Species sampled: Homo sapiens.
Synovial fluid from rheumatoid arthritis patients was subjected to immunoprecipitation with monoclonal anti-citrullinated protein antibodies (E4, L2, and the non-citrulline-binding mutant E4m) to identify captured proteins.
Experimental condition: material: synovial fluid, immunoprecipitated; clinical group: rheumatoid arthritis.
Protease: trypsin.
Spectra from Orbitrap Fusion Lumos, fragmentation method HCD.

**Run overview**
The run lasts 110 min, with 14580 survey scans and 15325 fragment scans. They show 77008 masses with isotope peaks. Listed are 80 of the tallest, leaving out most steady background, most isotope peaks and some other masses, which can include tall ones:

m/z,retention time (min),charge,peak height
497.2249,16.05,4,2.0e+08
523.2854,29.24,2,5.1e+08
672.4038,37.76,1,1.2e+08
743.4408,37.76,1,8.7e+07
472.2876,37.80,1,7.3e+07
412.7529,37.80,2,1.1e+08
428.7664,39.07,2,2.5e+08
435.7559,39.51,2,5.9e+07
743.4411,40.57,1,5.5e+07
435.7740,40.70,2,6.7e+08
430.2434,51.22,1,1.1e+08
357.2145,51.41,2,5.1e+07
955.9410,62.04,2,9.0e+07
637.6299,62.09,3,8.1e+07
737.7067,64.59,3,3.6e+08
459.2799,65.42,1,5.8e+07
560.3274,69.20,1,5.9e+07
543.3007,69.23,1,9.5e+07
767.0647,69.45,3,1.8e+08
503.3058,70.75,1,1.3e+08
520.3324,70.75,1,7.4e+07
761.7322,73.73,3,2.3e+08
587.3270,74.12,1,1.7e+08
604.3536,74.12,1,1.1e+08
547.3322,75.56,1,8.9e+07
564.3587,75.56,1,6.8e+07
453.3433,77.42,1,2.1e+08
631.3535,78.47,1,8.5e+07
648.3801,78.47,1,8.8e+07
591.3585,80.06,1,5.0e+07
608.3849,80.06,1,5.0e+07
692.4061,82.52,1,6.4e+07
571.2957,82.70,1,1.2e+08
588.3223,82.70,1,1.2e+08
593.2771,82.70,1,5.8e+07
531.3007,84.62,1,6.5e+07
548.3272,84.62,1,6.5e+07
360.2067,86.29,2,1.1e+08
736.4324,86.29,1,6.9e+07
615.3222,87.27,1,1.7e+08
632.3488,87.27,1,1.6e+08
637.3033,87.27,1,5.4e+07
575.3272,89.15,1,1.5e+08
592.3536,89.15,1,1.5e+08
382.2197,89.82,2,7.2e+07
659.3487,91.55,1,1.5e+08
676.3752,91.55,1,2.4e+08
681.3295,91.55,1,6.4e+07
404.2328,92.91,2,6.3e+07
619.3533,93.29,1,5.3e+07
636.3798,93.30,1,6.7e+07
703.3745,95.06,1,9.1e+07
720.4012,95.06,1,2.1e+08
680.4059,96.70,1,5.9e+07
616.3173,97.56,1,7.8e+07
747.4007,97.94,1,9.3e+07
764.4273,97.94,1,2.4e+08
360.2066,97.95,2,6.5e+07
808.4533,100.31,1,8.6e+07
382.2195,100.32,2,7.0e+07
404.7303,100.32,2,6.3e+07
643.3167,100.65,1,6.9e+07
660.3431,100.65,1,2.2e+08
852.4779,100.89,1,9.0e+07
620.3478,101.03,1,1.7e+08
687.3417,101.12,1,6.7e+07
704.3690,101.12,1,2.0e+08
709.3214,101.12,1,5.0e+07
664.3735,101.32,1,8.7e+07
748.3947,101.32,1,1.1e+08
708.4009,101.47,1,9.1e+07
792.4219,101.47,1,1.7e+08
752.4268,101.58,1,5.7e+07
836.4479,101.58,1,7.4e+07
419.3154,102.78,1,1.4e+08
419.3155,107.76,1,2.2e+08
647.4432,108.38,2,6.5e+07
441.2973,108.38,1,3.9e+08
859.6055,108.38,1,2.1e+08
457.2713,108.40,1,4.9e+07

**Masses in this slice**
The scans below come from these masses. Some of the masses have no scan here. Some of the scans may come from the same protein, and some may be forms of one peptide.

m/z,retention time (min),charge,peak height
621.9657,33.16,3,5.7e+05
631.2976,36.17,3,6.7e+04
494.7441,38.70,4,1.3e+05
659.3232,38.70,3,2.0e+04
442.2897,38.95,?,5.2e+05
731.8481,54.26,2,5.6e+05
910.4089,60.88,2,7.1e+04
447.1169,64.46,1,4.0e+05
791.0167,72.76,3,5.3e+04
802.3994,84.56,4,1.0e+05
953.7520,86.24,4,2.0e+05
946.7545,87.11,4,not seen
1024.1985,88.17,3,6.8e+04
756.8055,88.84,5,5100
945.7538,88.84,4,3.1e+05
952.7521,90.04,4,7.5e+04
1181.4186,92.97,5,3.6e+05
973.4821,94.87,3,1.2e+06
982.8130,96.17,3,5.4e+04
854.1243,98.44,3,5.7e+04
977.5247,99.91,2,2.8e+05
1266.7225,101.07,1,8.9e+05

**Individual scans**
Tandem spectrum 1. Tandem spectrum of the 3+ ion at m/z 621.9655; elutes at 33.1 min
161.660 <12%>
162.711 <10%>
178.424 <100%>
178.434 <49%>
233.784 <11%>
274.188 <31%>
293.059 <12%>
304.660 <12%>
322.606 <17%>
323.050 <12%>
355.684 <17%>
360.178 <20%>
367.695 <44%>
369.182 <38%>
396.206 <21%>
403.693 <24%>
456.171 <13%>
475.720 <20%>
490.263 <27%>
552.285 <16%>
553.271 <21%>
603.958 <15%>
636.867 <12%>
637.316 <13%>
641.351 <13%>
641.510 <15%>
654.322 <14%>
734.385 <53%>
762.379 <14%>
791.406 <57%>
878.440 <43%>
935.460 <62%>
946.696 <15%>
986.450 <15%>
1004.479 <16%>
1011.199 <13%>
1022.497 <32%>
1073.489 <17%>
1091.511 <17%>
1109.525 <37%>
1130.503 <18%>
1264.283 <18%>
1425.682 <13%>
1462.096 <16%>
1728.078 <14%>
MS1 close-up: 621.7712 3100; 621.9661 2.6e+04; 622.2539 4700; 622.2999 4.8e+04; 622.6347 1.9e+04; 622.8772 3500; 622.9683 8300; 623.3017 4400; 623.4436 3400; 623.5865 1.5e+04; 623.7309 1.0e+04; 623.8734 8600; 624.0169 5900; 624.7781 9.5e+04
Suggested sequence: HTSVQTTSSGSGPFTDVR
Chance of being right: 99%
From: Fibronectin (FN1, P02751)
Labelled peaks: y(2) = 274.188; y(4) = 490.263; y(6) = 734.385; y(6)²⁺ = 367.695; y(7) = 791.406; y(7)²⁺ = 396.206; y(8) = 878.440; y(9) = 935.460; y(10) = 1022.497; y(11) = 1109.525; b(5) = 553.271; b(6) = 654.322; b(10) = 986.450; b(11) = 1073.489; b(12) = 1130.503; y(10)-H2O = 1004.479; y(11)-H2O = 1091.511; b(7)-H2O²⁺ = 369.182

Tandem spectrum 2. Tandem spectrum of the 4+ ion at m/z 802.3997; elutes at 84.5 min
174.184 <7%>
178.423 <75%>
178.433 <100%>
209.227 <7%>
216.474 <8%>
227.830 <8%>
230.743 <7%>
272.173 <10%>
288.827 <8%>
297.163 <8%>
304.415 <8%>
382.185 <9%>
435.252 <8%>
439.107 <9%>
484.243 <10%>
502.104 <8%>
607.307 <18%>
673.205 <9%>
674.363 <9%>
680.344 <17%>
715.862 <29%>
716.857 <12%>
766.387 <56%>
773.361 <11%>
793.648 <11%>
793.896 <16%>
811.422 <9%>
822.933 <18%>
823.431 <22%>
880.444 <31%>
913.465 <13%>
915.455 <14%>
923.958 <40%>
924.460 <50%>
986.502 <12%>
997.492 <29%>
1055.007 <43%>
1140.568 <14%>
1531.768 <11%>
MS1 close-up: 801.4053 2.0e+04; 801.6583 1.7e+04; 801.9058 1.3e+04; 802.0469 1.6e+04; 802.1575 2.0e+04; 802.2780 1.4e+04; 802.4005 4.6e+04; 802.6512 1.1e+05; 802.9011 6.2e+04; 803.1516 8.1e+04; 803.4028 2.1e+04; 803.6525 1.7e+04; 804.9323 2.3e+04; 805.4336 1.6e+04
Suggested sequence: QKTGLDSPTGIDFSDITANSFTVHW[Dioxidation]IAPR
Chance of being right: 40%
From: Fibronectin (FN1, P02751), if the peptide is right
Labelled peaks: y(2) = 272.173; y(5) = 674.363; y(6) = 811.422; y(11)²⁺ = 680.344; y(12)²⁺ = 715.862; y(13) = 1531.768; y(13)²⁺ = 766.387; y(14)²⁺ = 822.933; y(15)²⁺ = 880.444; y(16)²⁺ = 923.958; y(17)²⁺ = 997.492; y(18)²⁺ = 1055.007; b(12)²⁺ = 607.307; b(18)²⁺ = 924.460; b(10)-H2O²⁺ = 484.243; b(15)-NH3²⁺ = 773.361; b(18)-H2O²⁺ = 915.455; y(14)²⁺ 13C = 823.431

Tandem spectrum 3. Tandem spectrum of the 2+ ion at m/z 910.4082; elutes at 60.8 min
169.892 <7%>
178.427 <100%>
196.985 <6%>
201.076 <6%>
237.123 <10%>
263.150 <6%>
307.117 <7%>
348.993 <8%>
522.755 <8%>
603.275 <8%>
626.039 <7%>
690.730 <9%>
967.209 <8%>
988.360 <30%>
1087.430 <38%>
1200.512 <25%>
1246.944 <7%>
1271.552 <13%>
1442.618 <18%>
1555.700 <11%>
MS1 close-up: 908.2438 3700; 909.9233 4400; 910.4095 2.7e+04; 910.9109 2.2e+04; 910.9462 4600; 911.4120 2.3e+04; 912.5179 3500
Suggested sequence: TYLGNALVC[Carbamidomethyl]TC[Carbamidomethyl]YGGS[Formyl]R
Chance of being right: 25%
Close rivals: TYLGNALVC[Carbamidomethyl]T[Formyl]C[Carbamidomethyl]YGGSR, probability 15%
From: Fibronectin (FN1, P02751), if the peptide is right
Labelled peaks (top candidate): y(8) = 988.360; y(9) = 1087.430; y(10) = 1200.512; y(11) = 1271.552; y(13) = 1442.618; y(14) = 1555.700; b(6)-NH3 = 603.275; a(2) = 237.123

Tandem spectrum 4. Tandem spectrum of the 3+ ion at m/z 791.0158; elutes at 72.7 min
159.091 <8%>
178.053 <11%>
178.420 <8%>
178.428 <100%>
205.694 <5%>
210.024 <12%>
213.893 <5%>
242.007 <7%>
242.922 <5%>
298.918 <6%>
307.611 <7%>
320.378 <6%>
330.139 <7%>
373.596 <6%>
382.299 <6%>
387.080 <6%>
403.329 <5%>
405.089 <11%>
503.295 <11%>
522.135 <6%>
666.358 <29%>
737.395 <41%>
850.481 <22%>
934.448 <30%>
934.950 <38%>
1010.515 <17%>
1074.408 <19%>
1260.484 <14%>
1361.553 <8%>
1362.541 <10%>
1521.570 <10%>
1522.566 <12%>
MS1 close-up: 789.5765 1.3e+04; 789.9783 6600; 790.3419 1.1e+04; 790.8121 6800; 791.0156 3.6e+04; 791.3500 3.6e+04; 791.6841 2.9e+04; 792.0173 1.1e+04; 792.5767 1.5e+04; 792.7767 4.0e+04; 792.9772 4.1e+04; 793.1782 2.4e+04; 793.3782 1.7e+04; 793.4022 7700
Suggested sequence: C[Pyro-carbamidomethyl]TC[Carbamidomethyl]VGNGRGEWTC[Carbamidomethyl]IAYSQLR
Chance of being right: 40%
From: Fibronectin (FN1, P02751), if the peptide is right
Labelled peaks: y(4) = 503.295; y(5) = 666.358; y(6) = 737.395; y(7) = 850.481; y(8) = 1010.515; y(16)²⁺ = 934.448; b(3) = 405.089; b(10) = 1074.408; b(11) = 1260.484; b(12) = 1361.553; b(13) = 1521.570; b(3)-H2O = 387.080; immonium W = 159.091; y(16)²⁺ 13C = 934.950; b(13) 13C = 1522.566

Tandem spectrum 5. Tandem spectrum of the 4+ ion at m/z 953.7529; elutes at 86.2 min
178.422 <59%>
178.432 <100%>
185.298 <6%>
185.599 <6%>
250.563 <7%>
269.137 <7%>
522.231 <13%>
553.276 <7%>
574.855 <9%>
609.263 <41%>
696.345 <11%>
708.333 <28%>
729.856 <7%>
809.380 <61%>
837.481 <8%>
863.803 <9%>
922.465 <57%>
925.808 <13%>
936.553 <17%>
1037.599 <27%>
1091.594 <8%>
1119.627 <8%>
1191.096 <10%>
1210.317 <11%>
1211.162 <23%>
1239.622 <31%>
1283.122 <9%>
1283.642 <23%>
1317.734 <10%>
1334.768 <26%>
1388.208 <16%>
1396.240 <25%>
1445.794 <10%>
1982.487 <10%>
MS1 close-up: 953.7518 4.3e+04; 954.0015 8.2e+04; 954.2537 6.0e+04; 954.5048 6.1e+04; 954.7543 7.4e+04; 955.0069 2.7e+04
Suggested sequence: DAPIVNKVVTPLSPPTNLHLEANPDTGVLTVSW[Dioxidation]ER
Chance of being right: 40%
From: Fibronectin (FN1, P02751), if the peptide is right
Labelled peaks: y(3) = 522.231; y(4) = 609.263; y(5) = 708.333; y(6) = 809.380; y(7) = 922.465; y(12)²⁺ = 696.345; y(21)²⁺ = 1191.096; y(22)²⁺ = 1239.622; y(23)²⁺ = 1283.122; y(25)²⁺ = 1388.208; y(25)³⁺ = 925.808; b(8) = 837.481; b(9) = 936.553; b(10) = 1037.599; b(13) = 1334.768; b(23)²⁺ = 1211.162; b(27)²⁺ = 1396.240; b(13)-NH3 = 1317.734

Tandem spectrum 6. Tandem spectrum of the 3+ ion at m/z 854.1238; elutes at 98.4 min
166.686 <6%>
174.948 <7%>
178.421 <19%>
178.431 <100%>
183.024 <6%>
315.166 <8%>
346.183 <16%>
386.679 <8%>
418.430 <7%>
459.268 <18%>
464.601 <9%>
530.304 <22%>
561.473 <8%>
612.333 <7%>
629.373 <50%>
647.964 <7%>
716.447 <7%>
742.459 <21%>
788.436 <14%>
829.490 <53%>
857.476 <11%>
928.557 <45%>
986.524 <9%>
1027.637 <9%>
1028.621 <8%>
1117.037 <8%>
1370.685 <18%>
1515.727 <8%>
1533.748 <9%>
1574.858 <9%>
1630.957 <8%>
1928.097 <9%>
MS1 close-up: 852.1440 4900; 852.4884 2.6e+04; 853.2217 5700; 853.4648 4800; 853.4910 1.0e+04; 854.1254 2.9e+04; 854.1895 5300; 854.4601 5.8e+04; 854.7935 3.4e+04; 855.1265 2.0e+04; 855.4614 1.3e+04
Suggested sequence: NSITLTNLT[Formyl]PGTEYVVSIVALNGR
Chance of being right: 85%
From: Fibronectin (FN1, P02751)
Labelled peaks: y(3) = 346.183; y(4) = 459.268; y(5) = 530.304; y(6) = 629.373; y(7) = 742.459; y(8) = 829.490; y(9) = 928.557; y(10) = 1027.637; y(15) = 1574.858; b(3) = 315.166; b(8) = 857.476; b(9) = 986.524; b(13) = 1370.685; b(14) = 1533.748; b(6)-H2O = 612.333; b(14)-H2O = 1515.727

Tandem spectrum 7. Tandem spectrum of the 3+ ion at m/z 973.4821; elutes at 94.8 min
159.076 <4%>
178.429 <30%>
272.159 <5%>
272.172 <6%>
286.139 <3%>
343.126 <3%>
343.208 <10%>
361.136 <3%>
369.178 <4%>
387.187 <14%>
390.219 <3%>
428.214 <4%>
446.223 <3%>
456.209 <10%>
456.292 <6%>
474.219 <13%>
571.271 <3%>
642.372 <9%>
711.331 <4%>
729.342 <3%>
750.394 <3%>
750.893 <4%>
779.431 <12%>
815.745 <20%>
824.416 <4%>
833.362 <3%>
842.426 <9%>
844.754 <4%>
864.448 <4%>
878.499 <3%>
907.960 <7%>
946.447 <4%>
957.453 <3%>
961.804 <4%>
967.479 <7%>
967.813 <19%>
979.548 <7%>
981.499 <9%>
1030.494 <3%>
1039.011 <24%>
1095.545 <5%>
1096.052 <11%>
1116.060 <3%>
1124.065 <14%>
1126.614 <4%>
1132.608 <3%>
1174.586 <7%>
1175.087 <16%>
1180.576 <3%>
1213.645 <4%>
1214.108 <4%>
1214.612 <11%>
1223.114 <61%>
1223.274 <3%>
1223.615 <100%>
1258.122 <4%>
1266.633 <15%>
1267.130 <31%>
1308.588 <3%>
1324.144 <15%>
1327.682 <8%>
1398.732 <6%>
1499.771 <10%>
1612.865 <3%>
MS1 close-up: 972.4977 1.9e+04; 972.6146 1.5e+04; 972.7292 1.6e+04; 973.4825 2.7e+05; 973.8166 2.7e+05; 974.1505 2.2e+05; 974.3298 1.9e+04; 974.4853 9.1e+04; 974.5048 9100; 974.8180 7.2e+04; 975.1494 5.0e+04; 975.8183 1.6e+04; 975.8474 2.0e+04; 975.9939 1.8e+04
Suggested sequence: TGLDSPTGIDFSDITANSFTVHWIAPR
Chance of being right: 99%
From: Fibronectin (FN1, P02751)
Labelled peaks: y(2) = 272.172; y(3) = 343.208; y(4) = 456.292; y(5) = 642.372; y(6) = 779.431; y(6)²⁺ = 390.219; y(7) = 878.499; y(8) = 979.548; y(9) = 1126.614; y(10) = 1213.645; y(11) = 1327.682; y(12) = 1398.732; y(13) = 1499.771; y(13)²⁺ = 750.394; y(14) = 1612.865; y(15)²⁺ = 864.448; y(16)²⁺ = 907.960; y(17)²⁺ = 981.499; y(18)²⁺ = 1039.011; y(19)²⁺ = 1095.545; y(20)²⁺ = 1124.065; y(21)²⁺ = 1174.586; y(22)²⁺ = 1223.114; y(23)²⁺ = 1266.633; b(2) = 159.076; b(3) = 272.159; b(4) = 387.187; b(5) = 474.219; b(6) = 571.271; b(8) = 729.342; b(9) = 842.426; b(10) = 957.453; b(25)²⁺ = 1324.144; y(18)-NH3²⁺ = 1030.494; y(22)-H2O²⁺ = 1214.108; y(22)-NH3²⁺ = 1214.612; y(23)-NH3²⁺ = 1258.122; b(4)-H2O = 369.178; b(5)-H2O = 456.209; b(8)-H2O = 711.331; b(9)-H2O = 824.416; a(5) = 446.223; p-H2O³⁺ = 967.479; p-NH3³⁺ = 967.813; internal GLD = 286.139; y(13)²⁺ 13C = 750.893; y(19)²⁺ 13C = 1096.052; y(21)²⁺ 13C = 1175.087; y(22)²⁺ 13C = 1223.615; y(23)²⁺ 13C = 1267.130

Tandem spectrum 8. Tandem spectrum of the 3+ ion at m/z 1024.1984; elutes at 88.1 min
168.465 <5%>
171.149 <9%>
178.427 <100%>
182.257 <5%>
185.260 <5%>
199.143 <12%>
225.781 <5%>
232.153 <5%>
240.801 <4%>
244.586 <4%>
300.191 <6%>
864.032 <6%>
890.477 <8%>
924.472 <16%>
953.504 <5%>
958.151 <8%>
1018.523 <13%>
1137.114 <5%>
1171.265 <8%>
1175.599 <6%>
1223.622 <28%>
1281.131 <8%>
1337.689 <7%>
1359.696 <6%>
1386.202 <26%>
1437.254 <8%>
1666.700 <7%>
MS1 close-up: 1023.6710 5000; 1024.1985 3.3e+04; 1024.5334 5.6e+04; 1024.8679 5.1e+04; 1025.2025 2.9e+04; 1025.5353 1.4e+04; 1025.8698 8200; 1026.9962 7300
Suggested sequence: VVTPLS[Formyl]PPTNLHLEANPDTGVLTVSWER
Chance of being right: 40%
From: Fibronectin (FN1, P02751), if the peptide is right
Labelled peaks: y(7) = 890.477; y(12) = 1359.696; y(22)²⁺ = 1223.622; y(23)²⁺ = 1281.131; y(24)²⁺ = 1337.689; y(25)²⁺ = 1386.202; y(25)³⁺ = 924.472; y(26)³⁺ = 958.151; b(2) = 199.143; b(3) = 300.191; b(18)-H2O²⁺ = 953.504; a(2) = 171.149; p-NH3³⁺ = 1018.523

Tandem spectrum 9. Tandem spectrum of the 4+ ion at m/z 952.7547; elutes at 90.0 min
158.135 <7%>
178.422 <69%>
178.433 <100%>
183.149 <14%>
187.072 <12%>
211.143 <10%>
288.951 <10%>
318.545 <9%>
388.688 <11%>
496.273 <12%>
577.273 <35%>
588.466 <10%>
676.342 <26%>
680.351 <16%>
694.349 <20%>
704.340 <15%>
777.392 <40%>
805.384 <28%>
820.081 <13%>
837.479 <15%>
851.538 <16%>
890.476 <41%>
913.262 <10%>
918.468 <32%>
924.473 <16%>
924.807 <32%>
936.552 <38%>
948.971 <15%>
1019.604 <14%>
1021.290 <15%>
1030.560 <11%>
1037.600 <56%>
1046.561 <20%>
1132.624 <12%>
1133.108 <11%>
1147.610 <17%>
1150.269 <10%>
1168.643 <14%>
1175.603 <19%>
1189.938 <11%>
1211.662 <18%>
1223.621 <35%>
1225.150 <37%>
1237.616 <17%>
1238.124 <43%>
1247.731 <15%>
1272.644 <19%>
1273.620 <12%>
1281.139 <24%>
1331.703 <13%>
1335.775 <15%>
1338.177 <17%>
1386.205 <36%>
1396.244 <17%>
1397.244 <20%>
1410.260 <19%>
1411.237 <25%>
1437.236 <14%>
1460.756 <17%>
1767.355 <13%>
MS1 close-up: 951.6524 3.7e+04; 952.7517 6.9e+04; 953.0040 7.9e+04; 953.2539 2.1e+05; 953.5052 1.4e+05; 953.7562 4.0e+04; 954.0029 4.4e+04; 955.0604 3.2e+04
Suggested sequence: DAPIVNKVVTPLS[Formyl]PPTNLHLEANPDTGVLTVSWER
Chance of being right: 25%
Close rivals: DAPIVNKVVTPLSPPT[Formyl]NLHLEANPDTGVLTVSWER, probability 10%
From: Fibronectin (FN1, P02751), if the peptide is right
Labelled peaks (top candidate): y(4) = 577.273; y(5) = 676.342; y(6) = 777.392; y(7) = 890.476; y(9) = 1046.561; y(10) = 1147.610; y(12)²⁺ = 680.351; y(22)²⁺ = 1223.621; y(23)²⁺ = 1281.139; y(25)²⁺ = 1386.205; y(25)³⁺ = 924.473; b(2) = 187.072; b(5) = 496.273; b(8) = 837.479; b(9) = 936.552; b(10) = 1037.600; b(12) = 1247.731; b(21)²⁺ = 1132.624; b(23)²⁺ = 1225.150; b(10)-H2O = 1019.604; internal PI-CO = 183.149; internal PI = 211.143; y(25)³⁺ 13C = 924.807

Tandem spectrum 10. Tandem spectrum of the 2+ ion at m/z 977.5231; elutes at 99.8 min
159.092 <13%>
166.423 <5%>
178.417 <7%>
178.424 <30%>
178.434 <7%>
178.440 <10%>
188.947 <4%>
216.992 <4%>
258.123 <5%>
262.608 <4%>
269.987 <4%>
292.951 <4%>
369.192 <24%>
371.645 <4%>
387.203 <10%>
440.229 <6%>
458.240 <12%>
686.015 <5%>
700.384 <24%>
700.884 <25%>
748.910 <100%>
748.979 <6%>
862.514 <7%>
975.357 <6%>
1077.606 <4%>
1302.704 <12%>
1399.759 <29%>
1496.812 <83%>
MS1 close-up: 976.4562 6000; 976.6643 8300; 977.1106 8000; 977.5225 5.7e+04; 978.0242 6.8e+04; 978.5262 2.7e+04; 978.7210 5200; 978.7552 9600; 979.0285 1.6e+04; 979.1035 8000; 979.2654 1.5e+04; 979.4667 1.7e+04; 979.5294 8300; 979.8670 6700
Suggested sequence: VTWAPPPS[Formyl]IDLTNFLVR
Chance of being right: 35%
From: Fibronectin (FN1, P02751), if the peptide is right
Labelled peaks: y(7) = 862.514; y(11) = 1302.704; y(12) = 1399.759; y(12)²⁺ = 700.384; y(13) = 1496.812; y(13)²⁺ = 748.910; b(3) = 387.203; b(4) = 458.240; b(3)-H2O = 369.192; b(4)-H2O = 440.229; internal WA = 258.123; immonium W = 159.092; y(12)²⁺ 13C = 700.884

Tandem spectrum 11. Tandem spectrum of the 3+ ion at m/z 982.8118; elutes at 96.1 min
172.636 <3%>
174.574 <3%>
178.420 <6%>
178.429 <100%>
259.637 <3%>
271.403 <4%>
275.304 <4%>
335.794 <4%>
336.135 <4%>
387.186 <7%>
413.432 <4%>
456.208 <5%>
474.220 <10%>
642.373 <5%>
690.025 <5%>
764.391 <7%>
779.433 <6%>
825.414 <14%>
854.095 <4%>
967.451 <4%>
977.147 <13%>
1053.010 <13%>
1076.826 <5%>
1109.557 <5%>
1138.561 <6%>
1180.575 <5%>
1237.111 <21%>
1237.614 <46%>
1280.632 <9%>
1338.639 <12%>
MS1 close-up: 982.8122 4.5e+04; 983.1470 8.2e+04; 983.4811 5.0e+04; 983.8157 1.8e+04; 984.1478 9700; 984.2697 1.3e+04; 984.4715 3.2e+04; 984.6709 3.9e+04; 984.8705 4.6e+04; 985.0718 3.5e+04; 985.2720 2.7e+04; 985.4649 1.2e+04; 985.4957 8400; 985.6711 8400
Suggested sequence: TGLDSPTGIDFSDITANS[Formyl]FTVHWIAPR
Chance of being right: 20%
Close rivals: TGLDSPTGIDFSDITANSFT[Formyl]VHWIAPR, probability 10%; TGLDSPTGIDFSDIT[Formyl]ANSFTVHWIAPR, probability 10%
From: Fibronectin (FN1, P02751), if the peptide is right
Labelled peaks (top candidate): y(5) = 642.373; y(6) = 779.433; y(13)²⁺ = 764.391; y(18)²⁺ = 1053.010; y(19)²⁺ = 1109.557; y(22)²⁺ = 1237.111; y(23)²⁺ = 1280.632; b(4) = 387.186; b(5) = 474.220; b(5)-H2O = 456.208; p-NH3³⁺ = 977.147; y(22)²⁺ 13C = 1237.614

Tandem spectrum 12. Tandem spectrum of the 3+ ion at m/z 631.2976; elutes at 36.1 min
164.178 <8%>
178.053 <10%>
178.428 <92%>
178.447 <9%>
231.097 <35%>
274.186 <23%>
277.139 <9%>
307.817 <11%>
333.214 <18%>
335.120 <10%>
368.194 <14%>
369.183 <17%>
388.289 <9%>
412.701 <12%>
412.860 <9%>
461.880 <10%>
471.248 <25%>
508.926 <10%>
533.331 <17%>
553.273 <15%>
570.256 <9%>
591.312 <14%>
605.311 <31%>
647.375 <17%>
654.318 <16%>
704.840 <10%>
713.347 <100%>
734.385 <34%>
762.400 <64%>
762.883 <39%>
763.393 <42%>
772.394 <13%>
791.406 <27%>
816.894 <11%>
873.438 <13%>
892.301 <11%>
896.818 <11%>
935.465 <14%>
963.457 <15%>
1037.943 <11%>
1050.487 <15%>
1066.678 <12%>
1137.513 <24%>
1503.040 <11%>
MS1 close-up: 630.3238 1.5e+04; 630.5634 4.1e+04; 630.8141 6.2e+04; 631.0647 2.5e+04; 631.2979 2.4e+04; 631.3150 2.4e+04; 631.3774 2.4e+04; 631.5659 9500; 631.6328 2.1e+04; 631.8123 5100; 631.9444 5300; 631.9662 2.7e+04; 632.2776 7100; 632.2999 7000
Suggested sequence: HTSVQTTSSGS[Formyl]GPFTDVR
Chance of being right: 25%
Close rivals: HTSVQTTSS[Formyl]GSGPFTDVR, probability 15%
From: Fibronectin (FN1, P02751), if the peptide is right
Labelled peaks (top candidate): y(2) = 274.186; y(6) = 734.385; y(7) = 791.406; y(9) = 963.457; y(10) = 1050.487; y(11) = 1137.513; b(5) = 553.273; b(5)²⁺ = 277.139; b(6) = 654.318; b(7)-H2O²⁺ = 369.183; b(8)-H2O²⁺ = 412.701

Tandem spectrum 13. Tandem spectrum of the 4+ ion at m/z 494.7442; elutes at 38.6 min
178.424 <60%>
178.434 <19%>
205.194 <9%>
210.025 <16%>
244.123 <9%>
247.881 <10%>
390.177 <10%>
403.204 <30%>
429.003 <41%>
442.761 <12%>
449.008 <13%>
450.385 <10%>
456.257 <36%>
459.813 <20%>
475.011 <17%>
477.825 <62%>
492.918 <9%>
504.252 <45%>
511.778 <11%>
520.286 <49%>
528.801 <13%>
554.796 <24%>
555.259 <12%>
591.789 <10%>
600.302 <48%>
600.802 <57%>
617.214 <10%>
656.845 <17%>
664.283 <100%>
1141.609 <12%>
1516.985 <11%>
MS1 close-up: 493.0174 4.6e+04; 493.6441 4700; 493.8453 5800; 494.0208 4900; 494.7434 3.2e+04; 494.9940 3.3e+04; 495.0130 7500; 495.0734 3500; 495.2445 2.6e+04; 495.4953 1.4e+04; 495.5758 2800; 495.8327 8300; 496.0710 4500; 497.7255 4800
Suggested sequence: KDNRGNLLQC[Carbamidomethyl]IC[Carbamidomethyl]TGNGR
Chance of being right: 90%
From: Fibronectin (FN1, P02751)
Labelled peaks: y(4) = 403.204; y(5) = 504.252; y(6) = 664.283; b(8)²⁺ = 456.257; b(9)²⁺ = 520.286; b(10)²⁺ = 600.302; b(11)²⁺ = 656.845; b(9)-NH3²⁺ = 511.778; b(10)-NH3²⁺ = 591.789; b(10)²⁺ 13C = 600.802

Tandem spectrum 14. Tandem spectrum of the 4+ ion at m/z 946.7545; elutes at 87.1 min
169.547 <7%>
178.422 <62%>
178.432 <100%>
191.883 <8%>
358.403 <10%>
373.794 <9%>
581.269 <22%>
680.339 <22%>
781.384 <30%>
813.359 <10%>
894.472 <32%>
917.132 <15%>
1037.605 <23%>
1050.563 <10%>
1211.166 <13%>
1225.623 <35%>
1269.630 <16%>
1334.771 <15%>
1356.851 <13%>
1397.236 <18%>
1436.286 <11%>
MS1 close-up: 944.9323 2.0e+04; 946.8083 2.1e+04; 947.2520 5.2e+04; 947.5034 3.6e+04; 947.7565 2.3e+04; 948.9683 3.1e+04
Suggested sequence: DAPIVNKVVTPLSPPTNLHLEANPDTGVLTVSW[Trp->Kynurenin]ER
Chance of being right: 35%
From: Fibronectin (FN1, P02751), if the peptide is right
Labelled peaks: y(4) = 581.269; y(5) = 680.339; y(6) = 781.384; y(7) = 894.472; y(9) = 1050.563; y(22)²⁺ = 1225.623; b(10) = 1037.605; b(13) = 1334.771; b(23)²⁺ = 1211.166

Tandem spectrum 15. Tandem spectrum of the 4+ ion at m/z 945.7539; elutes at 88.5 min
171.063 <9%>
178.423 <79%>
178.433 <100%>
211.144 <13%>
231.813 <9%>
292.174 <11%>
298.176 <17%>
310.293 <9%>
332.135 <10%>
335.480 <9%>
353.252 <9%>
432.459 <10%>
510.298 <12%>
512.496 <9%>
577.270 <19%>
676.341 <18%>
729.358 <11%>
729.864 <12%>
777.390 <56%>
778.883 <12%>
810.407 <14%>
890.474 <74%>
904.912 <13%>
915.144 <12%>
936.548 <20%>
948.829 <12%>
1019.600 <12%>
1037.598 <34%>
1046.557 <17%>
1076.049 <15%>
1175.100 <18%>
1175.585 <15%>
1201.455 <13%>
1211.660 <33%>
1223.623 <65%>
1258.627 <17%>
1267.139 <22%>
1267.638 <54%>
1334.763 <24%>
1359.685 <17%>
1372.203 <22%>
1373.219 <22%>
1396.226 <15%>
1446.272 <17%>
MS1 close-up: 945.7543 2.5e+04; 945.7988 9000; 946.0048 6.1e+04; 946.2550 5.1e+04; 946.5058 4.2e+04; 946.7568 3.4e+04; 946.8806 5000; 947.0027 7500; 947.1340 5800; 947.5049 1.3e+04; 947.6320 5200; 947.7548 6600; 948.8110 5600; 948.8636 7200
Suggested sequence: DAPIVNKVVTPLSPPTNLHLEANPDTGVLTVSWER
Chance of being right: 90%
From: Fibronectin (FN1, P02751)
Labelled peaks: y(4) = 577.270; y(5) = 676.341; y(6) = 777.390; y(7) = 890.474; y(9) = 1046.557; y(12) = 1359.685; y(19)²⁺ = 1076.049; y(21)²⁺ = 1175.100; y(22)²⁺ = 1223.623; y(23)²⁺ = 1267.139; y(25)²⁺ = 1372.203; y(25)³⁺ = 915.144; y(26)³⁺ = 948.829; b(9) = 936.548; b(10) = 1037.598; b(13) = 1334.763; b(27)²⁺ = 1396.226; y(23)-NH3²⁺ = 1258.627; b(10)-H2O = 1019.600; b(10)-H2O²⁺ = 510.298; internal PI = 211.144; internal VTP = 298.176; y(23)²⁺ 13C = 1267.638

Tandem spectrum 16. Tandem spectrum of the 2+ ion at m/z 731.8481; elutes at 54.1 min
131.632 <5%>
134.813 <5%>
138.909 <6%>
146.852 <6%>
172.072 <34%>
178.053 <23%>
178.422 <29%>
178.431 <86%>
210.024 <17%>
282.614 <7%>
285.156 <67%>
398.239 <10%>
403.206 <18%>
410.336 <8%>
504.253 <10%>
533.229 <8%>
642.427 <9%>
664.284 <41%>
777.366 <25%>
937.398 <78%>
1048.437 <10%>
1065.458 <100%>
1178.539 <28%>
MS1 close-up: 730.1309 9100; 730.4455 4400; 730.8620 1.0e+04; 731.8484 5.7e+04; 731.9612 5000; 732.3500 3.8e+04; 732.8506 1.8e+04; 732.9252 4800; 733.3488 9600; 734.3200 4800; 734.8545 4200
Compared with scan 13, the neutral mass is about 513.27 Da lighter. The peaks in common include scan 13's y(4), y(5) and y(6).
Suggested sequence: GNLLQC[Carbamidomethyl]IC[Carbamidomethyl]TGNGR
Chance of being right: 99%
From: Fibronectin (FN1, P02751)
Labelled peaks: y(4) = 403.206; y(5) = 504.253; y(6) = 664.284; y(7) = 777.366; y(8) = 937.398; y(9) = 1065.458; y(9)²⁺ = 533.229; y(10) = 1178.539; b(2) = 172.072; b(3) = 285.156; b(4) = 398.239; y(9)-NH3 = 1048.437

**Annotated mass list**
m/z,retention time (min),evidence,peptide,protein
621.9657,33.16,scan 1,HTSVQTTSSGSGPFTDVR,FN1
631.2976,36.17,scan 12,HTSVQTTSSGS[Formyl]GPFTDVR (only a guess),"FN1, if the peptide is right"
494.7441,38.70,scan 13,KDNRGNLLQC[Carbamidomethyl]IC[Carbamidomethyl]TGNGR,FN1
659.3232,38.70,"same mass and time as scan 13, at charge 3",KDNRGNLLQC[Carbamidomethyl]IC[Carbamidomethyl]TGNGR,FN1
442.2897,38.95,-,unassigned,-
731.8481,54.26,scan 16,GNLLQC[Carbamidomethyl]IC[Carbamidomethyl]TGNGR,FN1
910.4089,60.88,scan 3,TYLGNALVC[Carbamidomethyl]TC[Carbamidomethyl]YGGS[Formyl]R (only a guess),"FN1, if the peptide is right"
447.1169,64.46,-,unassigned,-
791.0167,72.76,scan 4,C[Pyro-carbamidomethyl]TC[Carbamidomethyl]VGNGRGEWTC[Carbamidomethyl]IAYSQLR (only a guess),"FN1, if the peptide is right"
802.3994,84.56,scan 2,QKTGLDSPTGIDFSDITANSFTVHW[Dioxidation]IAPR (only a guess),"FN1, if the peptide is right"
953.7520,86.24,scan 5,DAPIVNKVVTPLSPPTNLHLEANPDTGVLTVSW[Dioxidation]ER (only a guess),"FN1, if the peptide is right"
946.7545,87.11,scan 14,DAPIVNKVVTPLSPPTNLHLEANPDTGVLTVSW[Trp->Kynurenin]ER (only a guess),"FN1, if the peptide is right"
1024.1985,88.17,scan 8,VVTPLS[Formyl]PPTNLHLEANPDTGVLTVSWER (only a guess),"FN1, if the peptide is right"
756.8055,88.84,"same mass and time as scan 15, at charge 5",DAPIVNKVVTPLSPPTNLHLEANPDTGVLTVSWER,FN1
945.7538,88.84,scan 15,DAPIVNKVVTPLSPPTNLHLEANPDTGVLTVSWER,FN1
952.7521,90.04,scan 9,DAPIVNKVVTPLS[Formyl]PPTNLHLEANPDTGVLTVSWER (only a guess),"FN1, if the peptide is right"
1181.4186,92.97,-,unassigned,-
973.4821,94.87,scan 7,TGLDSPTGIDFSDITANSFTVHWIAPR,FN1
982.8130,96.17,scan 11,TGLDSPTGIDFSDITANS[Formyl]FTVHWIAPR (only a guess),"FN1, if the peptide is right"
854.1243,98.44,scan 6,NSITLTNLT[Formyl]PGTEYVVSIVALNGR,FN1
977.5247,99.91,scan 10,VTWAPPPS[Formyl]IDLTNFLVR (only a guess),"FN1, if the peptide is right"
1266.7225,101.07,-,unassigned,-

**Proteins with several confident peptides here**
- Scans 1, 6, 7, 13, 15 and 16: 6 peptides of Fibronectin (FN1, P02751). These scans cover residues 249-265, 273-290, 1163-1197, 1447-1473 and 1502-1525 of its 2477 residues. Scans 2, 3, 4, 5, 8, 9, 10, 11, 12 and 14 may belong here too.